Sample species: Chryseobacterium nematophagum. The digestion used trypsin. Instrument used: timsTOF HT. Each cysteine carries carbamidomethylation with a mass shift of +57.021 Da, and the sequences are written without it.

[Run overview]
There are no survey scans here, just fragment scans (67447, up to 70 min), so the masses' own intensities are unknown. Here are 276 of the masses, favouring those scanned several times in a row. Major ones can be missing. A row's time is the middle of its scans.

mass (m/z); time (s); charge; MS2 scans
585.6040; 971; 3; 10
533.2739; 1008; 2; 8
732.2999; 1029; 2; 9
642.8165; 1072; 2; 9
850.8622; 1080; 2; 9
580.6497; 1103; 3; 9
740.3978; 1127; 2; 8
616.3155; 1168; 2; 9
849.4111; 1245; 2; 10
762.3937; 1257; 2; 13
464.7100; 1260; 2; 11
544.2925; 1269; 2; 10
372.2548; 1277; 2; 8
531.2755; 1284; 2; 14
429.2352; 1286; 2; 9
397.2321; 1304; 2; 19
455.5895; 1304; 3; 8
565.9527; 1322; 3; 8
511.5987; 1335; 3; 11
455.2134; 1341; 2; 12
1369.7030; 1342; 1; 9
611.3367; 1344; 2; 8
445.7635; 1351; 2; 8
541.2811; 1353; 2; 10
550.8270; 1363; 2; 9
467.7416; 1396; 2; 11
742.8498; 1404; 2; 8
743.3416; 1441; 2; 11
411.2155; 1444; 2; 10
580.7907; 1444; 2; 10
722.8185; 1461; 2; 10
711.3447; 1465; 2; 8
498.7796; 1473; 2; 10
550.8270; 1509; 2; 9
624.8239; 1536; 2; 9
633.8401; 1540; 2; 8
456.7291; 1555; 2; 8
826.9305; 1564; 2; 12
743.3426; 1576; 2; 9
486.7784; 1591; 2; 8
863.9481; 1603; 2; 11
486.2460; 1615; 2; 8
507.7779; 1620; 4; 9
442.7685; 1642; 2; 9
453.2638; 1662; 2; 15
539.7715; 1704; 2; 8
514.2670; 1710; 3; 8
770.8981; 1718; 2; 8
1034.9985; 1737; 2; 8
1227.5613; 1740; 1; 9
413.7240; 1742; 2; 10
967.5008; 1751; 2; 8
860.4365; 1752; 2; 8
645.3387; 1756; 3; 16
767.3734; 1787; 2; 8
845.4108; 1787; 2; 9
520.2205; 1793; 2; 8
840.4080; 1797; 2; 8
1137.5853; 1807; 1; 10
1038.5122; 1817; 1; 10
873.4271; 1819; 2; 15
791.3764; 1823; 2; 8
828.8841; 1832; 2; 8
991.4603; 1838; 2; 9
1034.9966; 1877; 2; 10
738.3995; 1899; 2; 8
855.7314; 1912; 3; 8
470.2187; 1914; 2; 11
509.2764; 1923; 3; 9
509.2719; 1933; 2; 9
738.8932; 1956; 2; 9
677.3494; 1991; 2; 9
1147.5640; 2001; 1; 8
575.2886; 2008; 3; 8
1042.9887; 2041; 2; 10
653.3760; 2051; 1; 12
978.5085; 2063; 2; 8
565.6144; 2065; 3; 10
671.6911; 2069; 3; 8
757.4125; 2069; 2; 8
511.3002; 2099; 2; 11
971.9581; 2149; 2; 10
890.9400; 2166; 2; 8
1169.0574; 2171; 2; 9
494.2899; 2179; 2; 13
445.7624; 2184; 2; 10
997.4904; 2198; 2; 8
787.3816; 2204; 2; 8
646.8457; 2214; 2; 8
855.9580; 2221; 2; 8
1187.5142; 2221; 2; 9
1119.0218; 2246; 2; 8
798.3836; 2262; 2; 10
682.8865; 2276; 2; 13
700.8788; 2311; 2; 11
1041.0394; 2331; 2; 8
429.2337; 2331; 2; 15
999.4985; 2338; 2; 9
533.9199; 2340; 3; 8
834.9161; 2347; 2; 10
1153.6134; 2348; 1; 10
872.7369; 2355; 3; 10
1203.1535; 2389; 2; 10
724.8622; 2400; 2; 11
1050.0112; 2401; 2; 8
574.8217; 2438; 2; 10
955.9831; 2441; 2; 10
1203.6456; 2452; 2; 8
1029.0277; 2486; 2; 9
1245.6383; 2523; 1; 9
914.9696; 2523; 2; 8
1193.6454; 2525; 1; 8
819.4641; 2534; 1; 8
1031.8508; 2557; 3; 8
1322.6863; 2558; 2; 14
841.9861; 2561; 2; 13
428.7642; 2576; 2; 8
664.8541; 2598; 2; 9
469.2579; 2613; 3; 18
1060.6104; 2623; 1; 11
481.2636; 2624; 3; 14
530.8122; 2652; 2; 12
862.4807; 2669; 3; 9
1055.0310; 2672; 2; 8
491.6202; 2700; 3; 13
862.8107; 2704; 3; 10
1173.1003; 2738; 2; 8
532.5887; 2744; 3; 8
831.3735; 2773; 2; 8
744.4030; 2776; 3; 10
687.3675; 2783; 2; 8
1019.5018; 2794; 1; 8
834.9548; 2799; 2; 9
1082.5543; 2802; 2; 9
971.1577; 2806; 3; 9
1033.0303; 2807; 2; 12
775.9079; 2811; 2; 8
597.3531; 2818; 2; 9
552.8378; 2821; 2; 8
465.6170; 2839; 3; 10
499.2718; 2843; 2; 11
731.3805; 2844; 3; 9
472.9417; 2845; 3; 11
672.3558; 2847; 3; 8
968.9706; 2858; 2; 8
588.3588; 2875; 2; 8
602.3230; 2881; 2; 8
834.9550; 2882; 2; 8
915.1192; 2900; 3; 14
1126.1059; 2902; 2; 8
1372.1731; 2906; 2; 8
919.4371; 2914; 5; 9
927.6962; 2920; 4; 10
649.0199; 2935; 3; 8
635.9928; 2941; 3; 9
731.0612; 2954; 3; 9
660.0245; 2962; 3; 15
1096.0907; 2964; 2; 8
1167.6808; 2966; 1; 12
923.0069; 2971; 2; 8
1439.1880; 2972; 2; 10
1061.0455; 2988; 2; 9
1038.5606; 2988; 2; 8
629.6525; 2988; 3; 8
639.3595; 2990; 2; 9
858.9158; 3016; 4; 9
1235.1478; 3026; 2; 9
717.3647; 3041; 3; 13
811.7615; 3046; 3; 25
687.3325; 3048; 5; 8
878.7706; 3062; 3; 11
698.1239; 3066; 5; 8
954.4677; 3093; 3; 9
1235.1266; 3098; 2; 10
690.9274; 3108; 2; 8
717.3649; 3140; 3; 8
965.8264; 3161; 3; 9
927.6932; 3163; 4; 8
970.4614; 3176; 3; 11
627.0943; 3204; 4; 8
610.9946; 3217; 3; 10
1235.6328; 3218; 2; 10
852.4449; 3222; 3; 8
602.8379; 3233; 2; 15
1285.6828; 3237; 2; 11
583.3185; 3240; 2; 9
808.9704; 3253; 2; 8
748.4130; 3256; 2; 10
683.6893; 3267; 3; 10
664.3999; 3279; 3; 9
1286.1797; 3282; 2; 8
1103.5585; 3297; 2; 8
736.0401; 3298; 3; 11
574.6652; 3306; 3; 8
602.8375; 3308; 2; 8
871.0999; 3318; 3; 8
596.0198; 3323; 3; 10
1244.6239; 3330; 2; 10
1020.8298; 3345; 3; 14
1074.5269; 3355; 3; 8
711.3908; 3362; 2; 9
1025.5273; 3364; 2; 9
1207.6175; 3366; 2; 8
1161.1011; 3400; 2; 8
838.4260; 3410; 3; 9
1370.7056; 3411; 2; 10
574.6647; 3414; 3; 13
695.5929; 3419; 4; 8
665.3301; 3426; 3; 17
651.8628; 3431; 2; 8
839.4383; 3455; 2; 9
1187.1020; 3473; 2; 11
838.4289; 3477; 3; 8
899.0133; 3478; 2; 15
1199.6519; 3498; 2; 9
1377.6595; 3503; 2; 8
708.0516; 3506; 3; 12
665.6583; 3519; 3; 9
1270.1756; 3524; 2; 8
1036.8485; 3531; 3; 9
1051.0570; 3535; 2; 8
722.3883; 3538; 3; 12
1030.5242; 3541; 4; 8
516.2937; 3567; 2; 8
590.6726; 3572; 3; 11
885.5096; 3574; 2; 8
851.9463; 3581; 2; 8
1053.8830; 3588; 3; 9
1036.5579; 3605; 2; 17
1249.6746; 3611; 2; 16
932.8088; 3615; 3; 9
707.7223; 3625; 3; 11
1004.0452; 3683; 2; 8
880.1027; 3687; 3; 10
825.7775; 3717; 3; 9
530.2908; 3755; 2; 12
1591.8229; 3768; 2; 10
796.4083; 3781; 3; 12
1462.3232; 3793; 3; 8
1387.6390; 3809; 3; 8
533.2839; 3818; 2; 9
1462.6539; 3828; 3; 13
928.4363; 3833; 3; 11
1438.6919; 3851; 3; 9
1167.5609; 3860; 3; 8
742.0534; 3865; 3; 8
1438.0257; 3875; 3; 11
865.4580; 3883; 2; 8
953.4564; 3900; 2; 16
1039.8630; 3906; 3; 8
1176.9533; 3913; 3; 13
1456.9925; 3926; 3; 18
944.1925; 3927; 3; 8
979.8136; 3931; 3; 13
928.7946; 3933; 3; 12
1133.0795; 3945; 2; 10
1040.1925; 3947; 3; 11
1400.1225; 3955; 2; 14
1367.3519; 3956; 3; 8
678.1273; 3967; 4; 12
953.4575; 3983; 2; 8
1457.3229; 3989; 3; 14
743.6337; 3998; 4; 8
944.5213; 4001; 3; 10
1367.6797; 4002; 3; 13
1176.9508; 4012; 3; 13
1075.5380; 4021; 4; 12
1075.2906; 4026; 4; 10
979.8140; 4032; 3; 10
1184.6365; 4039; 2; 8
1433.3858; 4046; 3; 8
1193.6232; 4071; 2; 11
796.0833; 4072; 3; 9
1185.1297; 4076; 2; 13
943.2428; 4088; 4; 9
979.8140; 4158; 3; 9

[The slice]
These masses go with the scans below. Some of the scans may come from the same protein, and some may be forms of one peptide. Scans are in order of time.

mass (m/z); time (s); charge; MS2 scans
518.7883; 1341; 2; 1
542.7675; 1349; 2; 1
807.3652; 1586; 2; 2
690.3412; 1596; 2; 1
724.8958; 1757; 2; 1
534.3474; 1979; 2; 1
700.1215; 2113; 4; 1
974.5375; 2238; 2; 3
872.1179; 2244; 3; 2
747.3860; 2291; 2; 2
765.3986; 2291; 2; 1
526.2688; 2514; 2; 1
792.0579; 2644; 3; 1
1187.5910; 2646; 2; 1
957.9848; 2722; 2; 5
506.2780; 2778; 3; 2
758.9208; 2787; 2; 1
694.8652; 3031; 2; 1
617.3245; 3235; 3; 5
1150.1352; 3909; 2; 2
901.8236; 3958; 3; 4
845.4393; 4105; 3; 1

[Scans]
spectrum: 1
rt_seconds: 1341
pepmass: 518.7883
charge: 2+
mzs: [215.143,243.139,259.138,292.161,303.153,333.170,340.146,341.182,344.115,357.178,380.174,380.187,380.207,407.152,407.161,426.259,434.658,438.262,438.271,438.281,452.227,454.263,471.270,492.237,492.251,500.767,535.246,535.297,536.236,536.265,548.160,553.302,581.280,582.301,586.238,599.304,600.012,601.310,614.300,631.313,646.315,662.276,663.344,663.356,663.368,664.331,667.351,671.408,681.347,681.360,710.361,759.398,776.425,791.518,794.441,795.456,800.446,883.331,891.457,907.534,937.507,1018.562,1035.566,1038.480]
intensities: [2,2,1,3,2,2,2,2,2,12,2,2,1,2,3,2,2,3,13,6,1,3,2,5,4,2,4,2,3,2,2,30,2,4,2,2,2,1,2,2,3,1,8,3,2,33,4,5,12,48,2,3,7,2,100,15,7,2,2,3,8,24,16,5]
Possible identities: {"EILQDYKK": "moderate"}
Source protein: Asparagine--tRNA ligase (asnS, A0A3M7TF71), if the peptide is right
Fragment assignments:
| m/z | ion |
|---|---|
| 243.139 | b2 |
| 341.182 | y5^2 |
| 357.178 | internal LQD |
| 438.271 | y3 |
| 454.263 | y7^2 |
| 535.297 | y4-H2O |
| 536.265 | y4-NH3 |
| 553.302 | y4 |
| 599.304 | b5 |
| 663.344 | y5-H2O |
| 664.331 | y5-NH3 |
| 681.360 | y5 |
| 776.425 | y6-H2O |
| 794.441 | y6 |
| 907.534 | y7 |

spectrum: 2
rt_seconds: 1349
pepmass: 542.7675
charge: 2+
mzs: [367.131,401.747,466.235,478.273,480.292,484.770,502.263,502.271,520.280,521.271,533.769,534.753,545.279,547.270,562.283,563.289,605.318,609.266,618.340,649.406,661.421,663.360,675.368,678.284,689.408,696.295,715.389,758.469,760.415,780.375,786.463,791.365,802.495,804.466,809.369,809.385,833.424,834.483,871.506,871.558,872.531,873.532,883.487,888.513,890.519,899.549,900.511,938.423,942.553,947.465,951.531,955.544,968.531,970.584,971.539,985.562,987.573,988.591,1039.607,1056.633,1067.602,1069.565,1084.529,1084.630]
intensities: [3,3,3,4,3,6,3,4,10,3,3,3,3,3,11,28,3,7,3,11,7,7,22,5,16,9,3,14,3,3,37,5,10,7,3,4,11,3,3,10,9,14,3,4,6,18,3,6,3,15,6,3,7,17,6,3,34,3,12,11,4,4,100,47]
Possible identities: {"HNDIESLEK": "high"}
Source protein: Aminotransferase class I/II-fold pyridoxal phosphate-dependent enzyme (D1632_11585, A0A3M7L8D9)
Fragment assignments:
| m/z | ion |
|---|---|
| 367.131 | b3 |
| 533.769 | prec-H2O^2 |
| 605.318 | y5 |
| 609.266 | b5 |
| 678.284 | b6-H2O |
| 696.295 | b6 |
| 791.365 | b7-H2O |
| 809.385 | b7 |
| 833.424 | y7 |
| 938.423 | b8 |
| 947.465 | y8 |
| 1084.529 | prec |

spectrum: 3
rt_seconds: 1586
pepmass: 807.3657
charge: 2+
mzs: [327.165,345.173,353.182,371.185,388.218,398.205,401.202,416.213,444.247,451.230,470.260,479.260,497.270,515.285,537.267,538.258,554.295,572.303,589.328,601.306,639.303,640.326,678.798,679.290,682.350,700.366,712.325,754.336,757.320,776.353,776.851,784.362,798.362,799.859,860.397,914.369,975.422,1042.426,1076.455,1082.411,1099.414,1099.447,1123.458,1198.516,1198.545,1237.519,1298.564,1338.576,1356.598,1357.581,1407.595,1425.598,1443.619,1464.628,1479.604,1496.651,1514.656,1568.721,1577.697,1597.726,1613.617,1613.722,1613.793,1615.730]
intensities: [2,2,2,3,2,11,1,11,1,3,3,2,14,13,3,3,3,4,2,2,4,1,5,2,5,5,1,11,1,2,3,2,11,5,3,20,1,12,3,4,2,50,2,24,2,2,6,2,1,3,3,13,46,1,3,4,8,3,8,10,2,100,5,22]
Possible identities: {"VASGTVGQCDTSFER": "very high"}
Source protein: Lipocalin-like domain-containing protein (D1632_17625, A0A3M7L5W8)
Fragment assignments:
| m/z | ion |
|---|---|
| 388.218 | a5 |
| 398.205 | b5-H2O |
| 416.213 | b5 |
| 451.230 | y3 |
| 497.270 | b6-H2O |
| 515.285 | b6 |
| 538.258 | y4 |
| 554.295 | b7-H2O |
| 572.303 | b7 |
| 639.303 | y5 |
| 678.798 | y12^2 |
| 682.350 | b8-H2O |
| 700.366 | b8 |
| 754.336 | y6 |
| 798.362 | prec-H2O^2 |
| 860.397 | b9 |
| 914.369 | y7 |
| 975.422 | b10 |
| 1042.426 | y8 |
| 1082.411 | y9-NH3 |
| 1099.447 | y9 |
| 1198.516 | y10 |
| 1338.576 | y12-H2O |
| 1356.598 | y12 |
| 1425.598 | y13-H2O |
| 1443.619 | y13 |
| 1496.651 | y14-H2O |
| 1514.656 | y14 |
| 1613.722 | prec |

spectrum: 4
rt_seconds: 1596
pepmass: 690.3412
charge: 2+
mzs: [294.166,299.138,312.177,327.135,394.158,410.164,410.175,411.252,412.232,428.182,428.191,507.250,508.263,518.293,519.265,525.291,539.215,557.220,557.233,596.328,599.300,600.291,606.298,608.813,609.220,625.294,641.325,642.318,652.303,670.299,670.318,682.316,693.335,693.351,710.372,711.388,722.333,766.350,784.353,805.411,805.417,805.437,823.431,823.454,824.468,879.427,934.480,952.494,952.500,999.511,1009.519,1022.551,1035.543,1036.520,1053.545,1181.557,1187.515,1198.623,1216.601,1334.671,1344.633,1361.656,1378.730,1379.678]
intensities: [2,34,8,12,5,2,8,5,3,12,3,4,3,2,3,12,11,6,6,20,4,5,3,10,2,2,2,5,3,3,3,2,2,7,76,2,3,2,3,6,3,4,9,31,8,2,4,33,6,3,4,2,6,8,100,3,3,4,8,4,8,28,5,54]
Possible identities: {"YYTELNANVHR": "very high"}
Source protein: Cysteine desulfurase (D1632_02830, A0A3M7LFP8)
Fragment assignments:
| m/z | ion |
|---|---|
| 294.166 | y2-H2O |
| 299.138 | a2 |
| 312.177 | y2 |
| 327.135 | b2 |
| 410.175 | b3-H2O |
| 411.252 | y3 |
| 412.232 | y7^2 |
| 428.182 | b3 |
| 507.250 | internal YTEL |
| 508.263 | y4-NH3 |
| 525.291 | y4 |
| 539.215 | b4-H2O |
| 557.220 | b4 |
| 596.328 | y5 |
| 600.291 | y10-NH3^2 |
| 608.813 | y10^2 |
| 642.318 | a5 |
| 652.303 | b5-H2O |
| 670.299 | b5 |
| 693.335 | y6-NH3 |
| 710.372 | y6 |
| 766.350 | b6-H2O |
| 784.353 | b6 |
| 823.454 | y7 |
| 934.480 | y8-H2O |
| 952.494 | y8 |
| 1035.543 | y9-H2O |
| 1036.520 | y9-NH3 |
| 1053.545 | y9 |
| 1216.601 | y10 |
| 1379.678 | prec |

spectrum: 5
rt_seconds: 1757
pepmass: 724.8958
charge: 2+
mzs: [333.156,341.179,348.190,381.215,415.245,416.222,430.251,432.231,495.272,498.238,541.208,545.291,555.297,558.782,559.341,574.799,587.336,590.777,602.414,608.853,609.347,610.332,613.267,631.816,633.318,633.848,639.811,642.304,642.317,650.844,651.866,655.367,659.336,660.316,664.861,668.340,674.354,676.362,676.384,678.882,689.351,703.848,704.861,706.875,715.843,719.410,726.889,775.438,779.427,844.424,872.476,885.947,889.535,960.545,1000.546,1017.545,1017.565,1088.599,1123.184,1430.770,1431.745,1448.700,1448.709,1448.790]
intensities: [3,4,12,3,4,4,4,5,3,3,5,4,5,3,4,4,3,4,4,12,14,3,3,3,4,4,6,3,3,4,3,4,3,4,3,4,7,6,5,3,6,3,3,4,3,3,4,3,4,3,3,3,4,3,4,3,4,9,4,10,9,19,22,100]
Possible identities: {"MTKAELVNTISNK": "very high"}
Source protein: Integration host factor subunit beta (D1631_15005, A0A3M7THV8)
Fragment assignments:
| m/z | ion |
|---|---|
| 348.190 | y3 |
| 432.231 | b4 |
| 545.291 | y5-NH3 |
| 608.853 | y11^2 |
| 659.336 | y6-NH3 |
| 674.354 | b6 |
| 676.362 | y6 |
| 775.438 | y7 |
| 1000.546 | y9-NH3 |
| 1017.565 | y9 |
| 1088.599 | y10 |
| 1448.790 | prec |

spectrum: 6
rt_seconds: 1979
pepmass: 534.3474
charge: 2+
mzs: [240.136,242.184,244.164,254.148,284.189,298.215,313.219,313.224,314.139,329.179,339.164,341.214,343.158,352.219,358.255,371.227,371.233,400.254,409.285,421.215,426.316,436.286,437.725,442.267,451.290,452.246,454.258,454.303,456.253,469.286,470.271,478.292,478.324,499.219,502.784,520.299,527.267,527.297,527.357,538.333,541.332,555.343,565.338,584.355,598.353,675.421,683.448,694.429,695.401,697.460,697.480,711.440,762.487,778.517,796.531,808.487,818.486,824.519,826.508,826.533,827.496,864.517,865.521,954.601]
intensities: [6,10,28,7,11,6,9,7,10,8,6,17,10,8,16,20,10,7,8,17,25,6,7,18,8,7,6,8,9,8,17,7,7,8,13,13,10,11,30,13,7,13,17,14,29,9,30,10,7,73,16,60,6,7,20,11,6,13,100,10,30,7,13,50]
Possible identities: {"LKEGIGLLPK": "very high"}
Source protein: Lipoprotein (D1631_08690, A0A3M7TGA0)
Fragment assignments:
| m/z | ion |
|---|---|
| 242.184 | b2 |
| 244.164 | y2 |
| 341.214 | internal GIGL |
| 371.227 | b3 |
| 469.286 | y9-NH3^2 |
| 527.357 | y5 |
| 541.332 | b5 |
| 598.353 | b6 |
| 697.460 | y7 |
| 711.440 | b7 |
| 796.531 | a8 |
| 808.487 | y8-H2O |
| 824.519 | b8 |
| 826.508 | y8 |
| 954.601 | y9 |

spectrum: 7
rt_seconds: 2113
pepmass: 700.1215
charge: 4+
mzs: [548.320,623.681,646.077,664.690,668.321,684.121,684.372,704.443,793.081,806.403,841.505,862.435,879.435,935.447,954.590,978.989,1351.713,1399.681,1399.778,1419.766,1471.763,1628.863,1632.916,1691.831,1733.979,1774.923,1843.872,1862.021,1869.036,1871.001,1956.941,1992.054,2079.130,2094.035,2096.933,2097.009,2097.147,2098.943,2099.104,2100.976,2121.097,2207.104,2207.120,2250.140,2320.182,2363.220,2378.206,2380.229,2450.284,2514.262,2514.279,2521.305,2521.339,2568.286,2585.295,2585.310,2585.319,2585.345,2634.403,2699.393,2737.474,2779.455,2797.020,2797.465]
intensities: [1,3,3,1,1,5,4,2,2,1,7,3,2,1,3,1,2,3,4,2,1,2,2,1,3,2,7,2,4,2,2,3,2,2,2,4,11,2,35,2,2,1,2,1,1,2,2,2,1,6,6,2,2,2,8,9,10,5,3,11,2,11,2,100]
Possible identities: {"VLAHGILHLSGYKDKTEEEELIM(+15.99)R": "very high"}
Source protein: Endoribonuclease YbeY (ybeY, A0A3M7LFG7)
Fragment assignments:
| m/z | ion |
|---|---|
| 548.320 | y4 |
| 664.690 | b18^3 |
| 684.121 | prec-CH4SO^4 |
| 684.372 | prec-CH4SO^4 M+1 |
| 704.443 | b7 |
| 793.081 | y20^3 |
| 806.403 | y6 |
| 841.505 | b8 |
| 862.435 | y22^3 |
| 935.447 | y7 |
| 954.590 | b9 |
| 978.989 | y16^2 |
| 1632.916 | b15 |
| 1733.979 | b16 |
| 1843.872 | y15 |
| 1956.941 | y16 |
| 1992.054 | b18 |
| 2094.035 | y17 |
| 2121.097 | b19 |
| 2207.104 | y18 |
| 2250.140 | b20 |
| 2320.182 | y19 |
| 2363.220 | b21 |
| 2514.262 | y21 |
| 2521.305 | y22-CH4SO |
| 2568.286 | y22-NH3 |
| 2585.310 | y22 |
| 2634.403 | y23-CH4SO |
| 2797.465 | prec |

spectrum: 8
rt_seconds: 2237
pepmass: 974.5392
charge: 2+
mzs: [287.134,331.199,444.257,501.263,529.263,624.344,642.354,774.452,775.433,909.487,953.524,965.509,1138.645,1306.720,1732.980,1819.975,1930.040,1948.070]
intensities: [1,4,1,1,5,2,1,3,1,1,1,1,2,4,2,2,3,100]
Possible identities: {"NTAIEIPAHNIPAFKPSK": "high"}
Source protein: Integration host factor subunit beta (D1631_15005, A0A3M7THV8)
Fragment assignments:
| m/z | ion |
|---|---|
| 287.134 | b3 |
| 331.199 | y3 |
| 529.263 | b5 |
| 624.344 | b6-H2O |
| 642.354 | b6 |
| 774.452 | y7 |
| 1138.645 | y10 |
| 1306.720 | y12 |
| 1732.980 | y16 |
| 1948.070 | prec |

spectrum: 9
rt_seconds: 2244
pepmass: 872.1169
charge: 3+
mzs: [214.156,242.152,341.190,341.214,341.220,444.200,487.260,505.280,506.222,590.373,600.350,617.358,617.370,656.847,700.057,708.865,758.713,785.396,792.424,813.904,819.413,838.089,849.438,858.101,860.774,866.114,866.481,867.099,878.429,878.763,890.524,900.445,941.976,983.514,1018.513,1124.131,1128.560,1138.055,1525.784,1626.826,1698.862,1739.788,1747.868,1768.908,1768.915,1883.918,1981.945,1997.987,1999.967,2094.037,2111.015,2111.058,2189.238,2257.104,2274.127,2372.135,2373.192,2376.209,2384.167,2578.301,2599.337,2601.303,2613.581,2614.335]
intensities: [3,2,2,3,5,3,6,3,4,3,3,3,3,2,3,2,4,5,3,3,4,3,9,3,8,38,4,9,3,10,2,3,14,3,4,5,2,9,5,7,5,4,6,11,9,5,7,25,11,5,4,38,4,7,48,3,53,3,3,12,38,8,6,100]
Possible identities: {"QLVYLDNAATSQKPNSVLEVCHK": "very high"}
Source protein: Cysteine desulfurase (D1632_02830, A0A3M7LFP8)
Fragment assignments:
| m/z | ion |
|---|---|
| 214.156 | a2 |
| 242.152 | b2 |
| 341.220 | b3 |
| 444.200 | y3 |
| 487.260 | b4-NH3 |
| 600.350 | b5-NH3 |
| 617.370 | b5 |
| 758.713 | y20^3 |
| 785.396 | y6 |
| 849.438 | y15^2 |
| 866.114 | prec-H2O^3 |
| 900.445 | b8-NH3 |
| 941.976 | y17^2 |
| 1128.560 | y20-H2O^2 |
| 1525.784 | y13 |
| 1626.826 | y14 |
| 1768.908 | y16 |
| 1997.987 | y18 |
| 2094.037 | y19-NH3 |
| 2111.058 | y19 |
| 2257.104 | y20-NH3 |
| 2274.127 | y20 |
| 2373.192 | y21 |
| 2614.335 | prec |

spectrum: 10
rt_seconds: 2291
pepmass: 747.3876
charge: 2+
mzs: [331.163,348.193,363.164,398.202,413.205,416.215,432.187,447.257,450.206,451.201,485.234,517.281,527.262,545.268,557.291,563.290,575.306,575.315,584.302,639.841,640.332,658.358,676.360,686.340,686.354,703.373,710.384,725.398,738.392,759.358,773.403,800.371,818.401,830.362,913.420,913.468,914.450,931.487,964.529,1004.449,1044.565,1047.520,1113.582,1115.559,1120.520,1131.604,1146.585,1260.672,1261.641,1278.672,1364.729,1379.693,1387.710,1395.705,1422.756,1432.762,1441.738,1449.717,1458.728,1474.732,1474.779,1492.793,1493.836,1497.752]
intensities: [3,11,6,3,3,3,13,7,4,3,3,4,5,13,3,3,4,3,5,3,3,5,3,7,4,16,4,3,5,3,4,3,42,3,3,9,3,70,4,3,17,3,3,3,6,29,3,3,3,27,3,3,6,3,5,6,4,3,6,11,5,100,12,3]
Possible identities: {"SQFSILDQQVNSK": "very high"}
Source protein: Cysteine desulfurase (D1632_02830, A0A3M7LFP8)
Fragment assignments:
| m/z | ion |
|---|---|
| 331.163 | y3-NH3 |
| 348.193 | y3 |
| 363.164 | b3 |
| 432.187 | b4-H2O |
| 447.257 | y4 |
| 450.206 | b4 |
| 485.234 | internal LDQQ |
| 545.268 | b5-H2O |
| 557.291 | y10-H2O^2 |
| 563.290 | b5 |
| 575.315 | y5 |
| 639.841 | y11^2 |
| 658.358 | b6-H2O |
| 676.360 | b6 |
| 686.340 | y6-NH3 |
| 703.373 | y6 |
| 738.392 | prec-H2O^2 |
| 818.401 | y7 |
| 913.468 | y8-H2O |
| 914.450 | y8-NH3 |
| 931.487 | y8 |
| 1044.565 | y9 |
| 1047.520 | b9 |
| 1113.582 | y10-H2O |
| 1131.604 | y10 |
| 1146.585 | b10 |
| 1260.672 | y11-H2O |
| 1261.641 | y11-NH3 |
| 1278.672 | y11 |

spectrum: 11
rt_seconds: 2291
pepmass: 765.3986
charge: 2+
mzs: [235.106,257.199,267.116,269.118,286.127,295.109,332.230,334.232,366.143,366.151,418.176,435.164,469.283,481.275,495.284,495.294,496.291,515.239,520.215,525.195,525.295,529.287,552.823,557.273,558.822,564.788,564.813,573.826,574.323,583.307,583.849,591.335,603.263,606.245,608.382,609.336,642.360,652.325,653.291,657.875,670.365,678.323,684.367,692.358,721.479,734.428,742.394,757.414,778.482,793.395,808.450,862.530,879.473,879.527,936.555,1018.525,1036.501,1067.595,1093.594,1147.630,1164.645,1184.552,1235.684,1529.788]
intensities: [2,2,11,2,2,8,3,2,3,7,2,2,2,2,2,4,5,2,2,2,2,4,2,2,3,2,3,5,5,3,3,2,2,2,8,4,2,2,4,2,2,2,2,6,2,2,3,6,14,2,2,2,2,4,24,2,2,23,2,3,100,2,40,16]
Possible identities: {"MYAPMGTGILYGKK": "very high"}
Source protein: Cysteine desulfurase (D1632_02830, A0A3M7LFP8)
Fragment assignments:
| m/z | ion |
|---|---|
| 235.106 | internal YA |
| 257.199 | y2-H2O |
| 267.116 | a2 |
| 295.109 | b2 |
| 332.230 | y3 |
| 366.151 | b3 |
| 495.294 | y4 |
| 525.295 | y10-H2O^2 |
| 557.273 | internal PMGTGI |
| 573.826 | y11-H2O^2 |
| 574.323 | y11-H2O^2 M+1 |
| 608.382 | y5 |
| 609.336 | y12-H2O^2 |
| 778.482 | y7 |
| 879.527 | y8 |
| 936.555 | y9 |
| 1067.595 | y10 |
| 1147.630 | y11-NH3 |
| 1164.645 | y11 |
| 1235.684 | y12 |
| 1529.788 | prec |

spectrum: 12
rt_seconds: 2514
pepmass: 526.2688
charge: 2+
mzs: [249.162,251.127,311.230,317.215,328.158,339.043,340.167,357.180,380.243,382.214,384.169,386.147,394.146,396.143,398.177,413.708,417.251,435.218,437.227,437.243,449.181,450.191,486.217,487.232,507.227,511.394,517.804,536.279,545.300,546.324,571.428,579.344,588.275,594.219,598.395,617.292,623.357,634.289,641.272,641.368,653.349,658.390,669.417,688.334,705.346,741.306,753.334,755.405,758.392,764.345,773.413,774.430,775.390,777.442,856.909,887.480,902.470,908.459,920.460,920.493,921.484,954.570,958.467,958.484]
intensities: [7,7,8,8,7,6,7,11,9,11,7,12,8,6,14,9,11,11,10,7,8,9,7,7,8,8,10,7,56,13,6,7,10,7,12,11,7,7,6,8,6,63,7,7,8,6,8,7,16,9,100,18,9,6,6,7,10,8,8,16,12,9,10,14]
Possible identities: {"MFDIQEIR": "very high"}
Source protein: Cysteine desulfurase (D1632_02830, A0A3M7LFP8)
Fragment assignments:
| m/z | ion |
|---|---|
| 357.180 | internal DIQ |
| 394.146 | b3 |
| 417.251 | y3 |
| 486.217 | internal DIQE |
| 507.227 | b4 |
| 545.300 | y4 |
| 641.368 | y5-NH3 |
| 658.390 | y5 |
| 755.405 | y6-H2O |
| 773.413 | y6 |
| 902.470 | y7-H2O |
| 920.493 | y7 |

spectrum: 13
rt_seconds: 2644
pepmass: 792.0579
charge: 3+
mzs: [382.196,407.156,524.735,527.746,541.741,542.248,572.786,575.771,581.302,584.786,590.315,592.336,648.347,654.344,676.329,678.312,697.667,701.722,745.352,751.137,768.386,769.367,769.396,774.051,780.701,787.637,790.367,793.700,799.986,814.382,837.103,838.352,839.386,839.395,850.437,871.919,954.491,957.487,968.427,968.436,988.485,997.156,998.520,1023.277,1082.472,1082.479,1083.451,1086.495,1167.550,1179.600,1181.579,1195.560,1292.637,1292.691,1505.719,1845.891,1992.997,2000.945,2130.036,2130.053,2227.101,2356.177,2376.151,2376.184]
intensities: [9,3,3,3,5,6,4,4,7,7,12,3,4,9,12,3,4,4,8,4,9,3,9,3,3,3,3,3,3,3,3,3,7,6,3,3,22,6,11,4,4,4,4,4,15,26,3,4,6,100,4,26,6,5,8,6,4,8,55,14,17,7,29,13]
Possible identities: {"MIHFFYENLPQSVNTDYKK": "very high"}
Source protein: Endoribonuclease YbeY (ybeY, A0A3M7LFG7)
Fragment assignments:
| m/z | ion |
|---|---|
| 382.196 | b3 |
| 407.156 | internal YEN |
| 541.741 | b8^2 |
| 542.248 | b8^2 M+1 |
| 581.302 | y10-H2O^2 |
| 590.315 | y10^2 |
| 654.344 | y5 |
| 676.329 | b5 |
| 745.352 | b12-H2O^2 |
| 768.386 | y6 |
| 769.396 | y6 M+1 |
| 839.395 | b6 |
| 850.437 | y7-NH3 |
| 954.491 | y8 |
| 968.436 | b7 |
| 988.485 | y16-NH3^2 |
| 1082.479 | b8 |
| 1179.600 | y10 |
| 1195.560 | b9 |
| 1292.637 | b10 |
| 1292.691 | y11 |
| 1845.891 | y15 |
| 1992.997 | y16 |
| 2130.036 | y17 |

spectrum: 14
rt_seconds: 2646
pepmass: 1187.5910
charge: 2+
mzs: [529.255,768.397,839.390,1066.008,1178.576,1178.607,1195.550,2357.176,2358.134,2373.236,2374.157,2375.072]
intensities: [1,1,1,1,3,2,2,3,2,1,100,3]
Same neutral mass as scan 13, at another charge and at about the same time. The peaks in common include scan 13's b6, b9 and y6.
Possible identities: {"MIHFFYENLPQSVNTDYKK": "low"}
Source protein: Endoribonuclease YbeY (ybeY, A0A3M7LFG7), if the peptide is right
Fragment assignments:
| m/z | ion |
|---|---|
| 529.255 | b4 |
| 768.397 | y6 |
| 839.390 | b6 |
| 1178.576 | prec-H2O^2 |
| 1195.550 | b9 |
| 2374.157 | prec |

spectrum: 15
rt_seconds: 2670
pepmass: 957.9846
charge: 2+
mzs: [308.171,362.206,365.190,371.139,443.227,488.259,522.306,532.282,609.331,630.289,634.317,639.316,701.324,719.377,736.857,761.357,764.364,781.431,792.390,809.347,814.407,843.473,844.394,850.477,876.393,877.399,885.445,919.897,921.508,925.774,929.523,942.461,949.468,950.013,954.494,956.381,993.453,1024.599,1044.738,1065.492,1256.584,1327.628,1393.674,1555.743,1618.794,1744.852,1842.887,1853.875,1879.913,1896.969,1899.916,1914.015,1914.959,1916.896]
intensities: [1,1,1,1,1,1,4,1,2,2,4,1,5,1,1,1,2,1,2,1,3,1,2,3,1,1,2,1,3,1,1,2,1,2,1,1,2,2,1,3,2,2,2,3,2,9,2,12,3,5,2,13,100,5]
Possible identities: {"GIHTLSQLATEEMEISR": "high"}
Source protein: Cysteine desulfurase (D1632_02830, A0A3M7LFP8)
Fragment assignments:
| m/z | ion |
|---|---|
| 308.171 | b3 |
| 522.306 | b5 |
| 609.331 | b6 |
| 719.377 | b7-H2O |
| 764.364 | y6 |
| 850.477 | b8 |
| 876.393 | y7-NH3 |
| 877.399 | y7-NH3 M+1 |
| 921.508 | b9 |
| 949.468 | prec-NH3^2 |
| 1065.492 | y9 |
| 1393.674 | y12 |
| 1744.852 | y15 |
| 1914.959 | prec |

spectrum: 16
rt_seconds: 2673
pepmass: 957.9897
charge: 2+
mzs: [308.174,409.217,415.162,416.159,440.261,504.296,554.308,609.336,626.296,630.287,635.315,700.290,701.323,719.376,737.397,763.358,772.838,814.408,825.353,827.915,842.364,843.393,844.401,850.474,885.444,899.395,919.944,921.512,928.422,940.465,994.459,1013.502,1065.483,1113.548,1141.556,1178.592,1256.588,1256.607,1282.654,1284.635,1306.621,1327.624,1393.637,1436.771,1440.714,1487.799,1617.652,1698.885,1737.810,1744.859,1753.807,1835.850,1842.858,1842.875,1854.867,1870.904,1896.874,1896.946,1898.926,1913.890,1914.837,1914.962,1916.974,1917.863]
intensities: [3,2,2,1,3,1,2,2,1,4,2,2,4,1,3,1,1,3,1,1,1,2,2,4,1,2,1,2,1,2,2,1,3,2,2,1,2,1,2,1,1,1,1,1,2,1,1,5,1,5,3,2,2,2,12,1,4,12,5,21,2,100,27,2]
Same precursor as scan 15 and at about the same time. The peaks in common include that scan's b3, b6, b8, b9, y9 and y15.
Possible identities: {"GIHTLSQLATEEMEISR": "high"}
Source protein: Cysteine desulfurase (D1632_02830, A0A3M7LFP8)
Fragment assignments:
| m/z | ion |
|---|---|
| 308.174 | b3 |
| 409.217 | b4 |
| 504.296 | b5-H2O |
| 609.336 | b6 |
| 635.315 | y5 |
| 719.376 | b7-H2O |
| 737.397 | b7 |
| 850.474 | b8 |
| 921.512 | b9 |
| 994.459 | y8 |
| 1065.483 | y9 |
| 1178.592 | y10 |
| 1306.621 | y11 |
| 1393.637 | y12 |
| 1744.859 | y15 |
| 1914.962 | prec |

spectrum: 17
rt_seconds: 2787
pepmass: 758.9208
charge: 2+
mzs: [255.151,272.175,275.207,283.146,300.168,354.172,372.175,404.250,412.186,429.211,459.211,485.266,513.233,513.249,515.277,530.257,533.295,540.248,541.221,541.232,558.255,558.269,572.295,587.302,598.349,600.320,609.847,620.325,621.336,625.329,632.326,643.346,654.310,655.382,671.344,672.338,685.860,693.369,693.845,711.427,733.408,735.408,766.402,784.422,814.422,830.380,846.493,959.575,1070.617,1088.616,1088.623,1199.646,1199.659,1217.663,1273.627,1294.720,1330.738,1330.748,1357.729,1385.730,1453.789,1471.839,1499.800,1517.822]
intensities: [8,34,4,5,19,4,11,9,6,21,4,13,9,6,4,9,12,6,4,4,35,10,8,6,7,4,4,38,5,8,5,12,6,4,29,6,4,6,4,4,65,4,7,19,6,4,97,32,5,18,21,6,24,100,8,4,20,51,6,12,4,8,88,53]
Possible identities: {"WLEEIILSEEKK": "very high"}
Source protein: Endoribonuclease YbeY (ybeY, A0A3M7LFG7)
Fragment assignments:
| m/z | ion |
|---|---|
| 272.175 | a2 |
| 275.207 | y2 |
| 300.168 | b2 |
| 372.175 | internal LEE |
| 404.250 | y3 |
| 429.211 | b3 |
| 459.211 | internal LSEE |
| 515.277 | y4-H2O |
| 530.257 | a4 |
| 533.295 | y4 |
| 540.248 | b4-H2O |
| 558.255 | b4 |
| 620.325 | y5 |
| 643.346 | a5 |
| 671.344 | b5 |
| 685.860 | b11^2 |
| 733.408 | y6 |
| 784.422 | b6 |
| 846.493 | y7 |
| 959.575 | y8 |
| 1070.617 | y9-H2O |
| 1088.623 | y9 |
| 1199.646 | y10-H2O |
| 1217.663 | y10 |
| 1330.748 | y11 |

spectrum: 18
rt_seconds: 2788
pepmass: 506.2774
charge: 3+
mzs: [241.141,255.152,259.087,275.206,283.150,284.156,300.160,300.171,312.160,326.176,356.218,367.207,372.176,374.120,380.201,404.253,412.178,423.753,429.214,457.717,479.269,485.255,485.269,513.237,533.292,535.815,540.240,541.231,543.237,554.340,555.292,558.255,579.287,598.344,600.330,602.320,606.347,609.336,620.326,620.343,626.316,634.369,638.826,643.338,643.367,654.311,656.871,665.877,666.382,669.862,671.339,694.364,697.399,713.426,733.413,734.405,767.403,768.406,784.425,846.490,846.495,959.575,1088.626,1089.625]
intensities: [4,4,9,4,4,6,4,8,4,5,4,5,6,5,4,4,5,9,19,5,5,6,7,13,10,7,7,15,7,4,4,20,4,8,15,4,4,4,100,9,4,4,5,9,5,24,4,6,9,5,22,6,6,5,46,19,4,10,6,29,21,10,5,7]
Same neutral mass as scan 17, in a different charge state and at about the same time. Recurring here: that scan's y2, y3, y4, y5, y6, y7, y8 and y9.
Possible identities: {"WLEEIILSEEKK": "very high"}
Source protein: Endoribonuclease YbeY (ybeY, A0A3M7LFG7)
Fragment assignments:
| m/z | ion |
|---|---|
| 275.206 | y2 |
| 300.171 | b2 |
| 356.218 | internal EII |
| 367.207 | y6^2 |
| 372.176 | internal LEE |
| 404.253 | y3 |
| 423.753 | y7^2 |
| 429.214 | b3 |
| 533.292 | y4 |
| 535.815 | y9-H2O^2 |
| 540.240 | b4-H2O |
| 558.255 | b4 |
| 600.330 | y10-H2O^2 |
| 602.320 | y5-H2O |
| 609.336 | y10^2 |
| 620.326 | y5 |
| 656.871 | y11-H2O^2 |
| 665.877 | y11^2 |
| 666.382 | y11^2 M+1 |
| 671.339 | b5 |
| 733.413 | y6 |
| 784.425 | b6 |
| 846.495 | y7 |
| 959.575 | y8 |
| 1088.626 | y9 |

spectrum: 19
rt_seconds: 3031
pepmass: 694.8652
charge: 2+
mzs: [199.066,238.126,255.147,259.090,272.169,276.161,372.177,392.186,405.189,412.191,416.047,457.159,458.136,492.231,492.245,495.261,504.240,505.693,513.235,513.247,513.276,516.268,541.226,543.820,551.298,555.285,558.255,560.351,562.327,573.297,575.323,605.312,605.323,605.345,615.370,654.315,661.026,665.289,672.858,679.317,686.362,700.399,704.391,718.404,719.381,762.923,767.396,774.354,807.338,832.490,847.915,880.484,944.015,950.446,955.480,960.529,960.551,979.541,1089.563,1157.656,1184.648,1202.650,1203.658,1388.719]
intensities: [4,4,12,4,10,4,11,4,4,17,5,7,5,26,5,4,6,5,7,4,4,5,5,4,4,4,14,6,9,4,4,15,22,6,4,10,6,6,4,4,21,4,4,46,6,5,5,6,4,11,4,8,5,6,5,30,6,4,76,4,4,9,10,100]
Relative to scan 18, this peptide measures about 128.09 Da lighter. Recurring here: scan 18's b4. Moved by the same mass: that scan's y5 to 492.231 (y4 here), y6 to 605.312 (y5 here), y7 to 718.404 (y6 here), y9 to 960.529 (y8 here).
Possible identities: {"WLEEIILSEEK": "very high"}
Source protein: Endoribonuclease YbeY (ybeY, A0A3M7LFG7)
Fragment assignments:
| m/z | ion |
|---|---|
| 372.177 | internal LEE |
| 492.231 | y4 |
| 558.255 | b4 |
| 605.312 | y5 |
| 686.362 | prec-NH3^2 |
| 718.404 | y6 |
| 960.529 | y8 |
| 1089.563 | y9 |
| 1184.648 | y10-H2O |
| 1202.650 | y10 |
| 1203.658 | y10 M+1 |

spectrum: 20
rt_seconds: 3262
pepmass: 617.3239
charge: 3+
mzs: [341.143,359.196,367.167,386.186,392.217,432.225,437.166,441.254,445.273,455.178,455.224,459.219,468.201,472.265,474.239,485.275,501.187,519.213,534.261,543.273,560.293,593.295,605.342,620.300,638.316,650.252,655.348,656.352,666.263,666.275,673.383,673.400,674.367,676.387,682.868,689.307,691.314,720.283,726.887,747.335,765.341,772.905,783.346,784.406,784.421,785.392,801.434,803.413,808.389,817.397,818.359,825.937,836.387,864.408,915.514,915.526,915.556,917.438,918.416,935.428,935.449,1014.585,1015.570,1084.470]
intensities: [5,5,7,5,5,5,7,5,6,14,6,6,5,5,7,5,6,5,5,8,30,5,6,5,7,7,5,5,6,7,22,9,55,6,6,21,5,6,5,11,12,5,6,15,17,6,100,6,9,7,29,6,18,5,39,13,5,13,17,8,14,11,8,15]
Possible identities: unassigned

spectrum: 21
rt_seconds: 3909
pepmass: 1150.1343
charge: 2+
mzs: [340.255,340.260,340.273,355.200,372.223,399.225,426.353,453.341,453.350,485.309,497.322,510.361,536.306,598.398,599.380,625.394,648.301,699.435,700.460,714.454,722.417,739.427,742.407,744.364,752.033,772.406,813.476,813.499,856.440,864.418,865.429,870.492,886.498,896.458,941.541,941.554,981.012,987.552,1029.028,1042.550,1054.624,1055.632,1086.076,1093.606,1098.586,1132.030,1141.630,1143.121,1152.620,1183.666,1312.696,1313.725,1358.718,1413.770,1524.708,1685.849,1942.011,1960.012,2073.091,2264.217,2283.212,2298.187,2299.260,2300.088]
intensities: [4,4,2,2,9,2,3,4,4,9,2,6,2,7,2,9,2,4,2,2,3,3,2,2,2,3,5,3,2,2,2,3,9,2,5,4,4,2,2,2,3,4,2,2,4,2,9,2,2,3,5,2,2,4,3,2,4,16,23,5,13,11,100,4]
Possible identities: {"IIILGDNFTEELQNTILQPK": "very high"}
Source protein: Asparagine--tRNA ligase (asnS, A0A3M7TF71)
Fragment assignments:
| m/z | ion |
|---|---|
| 340.260 | b3 |
| 355.200 | y3-NH3 |
| 372.223 | y3 |
| 399.225 | internal ILGD |
| 453.341 | b4 |
| 485.309 | y4 |
| 510.361 | b5 |
| 598.398 | y5 |
| 625.394 | b6 |
| 699.435 | y6 |
| 722.417 | b7-NH3 |
| 739.427 | b7 |
| 772.406 | y13-NH3^2 |
| 813.476 | y7 |
| 886.498 | b8 |
| 941.541 | y8 |
| 987.552 | b9 |
| 1054.624 | y9 |
| 1055.632 | y9 M+1 |
| 1093.606 | y19^2 |
| 1098.586 | b10-H2O |
| 1141.630 | prec-NH3^2 |
| 1183.666 | y10 |
| 1312.696 | y11 |
| 1358.718 | b12 |
| 1413.770 | y12 |
| 1942.011 | y17-H2O |
| 1960.012 | y17 |
| 2073.091 | y18 |
| 2299.260 | prec |

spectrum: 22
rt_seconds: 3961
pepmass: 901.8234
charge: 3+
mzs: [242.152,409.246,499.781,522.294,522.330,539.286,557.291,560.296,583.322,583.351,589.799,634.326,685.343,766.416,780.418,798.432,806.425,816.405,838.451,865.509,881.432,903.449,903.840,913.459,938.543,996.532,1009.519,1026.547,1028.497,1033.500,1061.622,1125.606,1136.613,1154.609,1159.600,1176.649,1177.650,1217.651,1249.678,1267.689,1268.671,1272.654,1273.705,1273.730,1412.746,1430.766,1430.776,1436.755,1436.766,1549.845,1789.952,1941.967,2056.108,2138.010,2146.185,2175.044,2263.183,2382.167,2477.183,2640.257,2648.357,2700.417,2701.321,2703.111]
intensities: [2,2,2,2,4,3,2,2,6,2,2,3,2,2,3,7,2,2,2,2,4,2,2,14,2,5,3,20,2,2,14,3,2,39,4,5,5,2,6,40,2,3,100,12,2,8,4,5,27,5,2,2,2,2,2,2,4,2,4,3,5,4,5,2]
Possible identities: none found

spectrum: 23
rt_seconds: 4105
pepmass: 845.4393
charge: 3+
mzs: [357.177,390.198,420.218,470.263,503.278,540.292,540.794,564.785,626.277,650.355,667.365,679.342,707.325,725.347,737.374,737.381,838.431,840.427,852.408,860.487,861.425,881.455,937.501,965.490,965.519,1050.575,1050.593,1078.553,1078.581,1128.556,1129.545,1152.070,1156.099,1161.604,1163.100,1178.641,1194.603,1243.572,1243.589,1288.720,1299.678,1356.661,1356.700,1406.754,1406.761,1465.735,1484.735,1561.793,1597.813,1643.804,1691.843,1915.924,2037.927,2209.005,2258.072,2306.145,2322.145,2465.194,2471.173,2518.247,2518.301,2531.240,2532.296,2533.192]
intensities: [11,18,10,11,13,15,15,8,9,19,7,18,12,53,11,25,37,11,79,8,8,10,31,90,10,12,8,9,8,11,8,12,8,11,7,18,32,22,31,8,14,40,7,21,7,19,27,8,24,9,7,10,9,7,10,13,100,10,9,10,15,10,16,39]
Possible identities: {"VIPIDENGVLQLDYLDSFLNEK": "very high"}
Source protein: Cysteine desulfurase (D1632_02830, A0A3M7LFP8)
Fragment assignments:
| m/z | ion |
|---|---|
| 357.177 | internal QLD |
| 390.198 | y3 |
| 470.263 | internal LQLD |
| 503.278 | y4 |
| 564.785 | y9^2 |
| 626.277 | internal PIDENG |
| 650.355 | y5 |
| 667.365 | b6 |
| 737.381 | y6 |
| 838.431 | b8 |
| 840.427 | y14-NH3^2 |
| 852.408 | y7 |
| 937.501 | b9 |
| 965.490 | y8 |
| 1050.575 | b10 |
| 1128.556 | y9 |
| 1161.604 | b11-NH3 |
| 1178.641 | b11 |
| 1243.589 | y10 |
| 1356.661 | y11 |
| 1406.754 | b13 |
| 1484.735 | y12 |
| 1597.813 | y13 |
| 2322.145 | y20 |

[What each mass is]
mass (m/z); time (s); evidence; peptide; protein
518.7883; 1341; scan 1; EILQDYKK (uncertain); asnS, if the peptide is right
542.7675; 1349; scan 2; HNDIESLEK; Aminotransferase class I/II-fold pyridoxal phosphate-dependent enzyme (A0A3M7L8D9)
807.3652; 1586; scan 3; VASGTVGQCDTSFER; Lipocalin-like domain-containing protein (A0A3M7L5W8)
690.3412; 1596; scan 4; YYTELNANVHR; Cysteine desulfurase (A0A3M7LFP8)
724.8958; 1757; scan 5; MTKAELVNTISNK; Integration host factor subunit beta (A0A3M7THV8)
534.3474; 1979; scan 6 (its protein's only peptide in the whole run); LKEGIGLLPK; Lipoprotein (A0A3M7TGA0) (rests on one peptide)
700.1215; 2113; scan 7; VLAHGILHLSGYKDKTEEEELIM(+15.99)R; ybeY
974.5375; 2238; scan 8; NTAIEIPAHNIPAFKPSK; Integration host factor subunit beta (A0A3M7THV8)
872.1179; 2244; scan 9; QLVYLDNAATSQKPNSVLEVCHK; Cysteine desulfurase (A0A3M7LFP8)
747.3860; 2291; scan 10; SQFSILDQQVNSK; Cysteine desulfurase (A0A3M7LFP8)
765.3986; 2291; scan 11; MYAPMGTGILYGKK; Cysteine desulfurase (A0A3M7LFP8)
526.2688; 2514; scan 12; MFDIQEIR; Cysteine desulfurase (A0A3M7LFP8)
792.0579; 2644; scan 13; MIHFFYENLPQSVNTDYKK; ybeY
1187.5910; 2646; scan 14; MIHFFYENLPQSVNTDYKK (uncertain); ybeY, if the peptide is right
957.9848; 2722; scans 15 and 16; GIHTLSQLATEEMEISR; Cysteine desulfurase (A0A3M7LFP8)
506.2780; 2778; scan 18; WLEEIILSEEKK; ybeY
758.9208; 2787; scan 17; WLEEIILSEEKK; ybeY
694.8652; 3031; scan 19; WLEEIILSEEK; ybeY
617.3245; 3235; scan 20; not assigned; -
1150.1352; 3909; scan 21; IIILGDNFTEELQNTILQPK; asnS
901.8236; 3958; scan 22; not assigned; -
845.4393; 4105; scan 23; VIPIDENGVLQLDYLDSFLNEK; Cysteine desulfurase (A0A3M7LFP8)

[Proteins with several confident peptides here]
- Scans 4, 9, 10, 11, 12, 15, 16 and 23: 7 peptides of Cysteine desulfurase (D1632_02830, A0A3M7LFP8). These scans cover residues 1-72, 141-162 and 226-239 of its 406 residues.
- Scans 5 and 8: 2 peptides of Integration host factor subunit beta (D1631_15005, A0A3M7THV8). These scans cover residues 1-13 and 66-83 of its 96 residues.
- Scans 7, 13, 17, 18 and 19: 4 peptides of Endoribonuclease YbeY (ybeY, A0A3M7LFG7). These scans cover residues 1-31 and 101-124 of its 135 residues. Scan 14 may belong here too.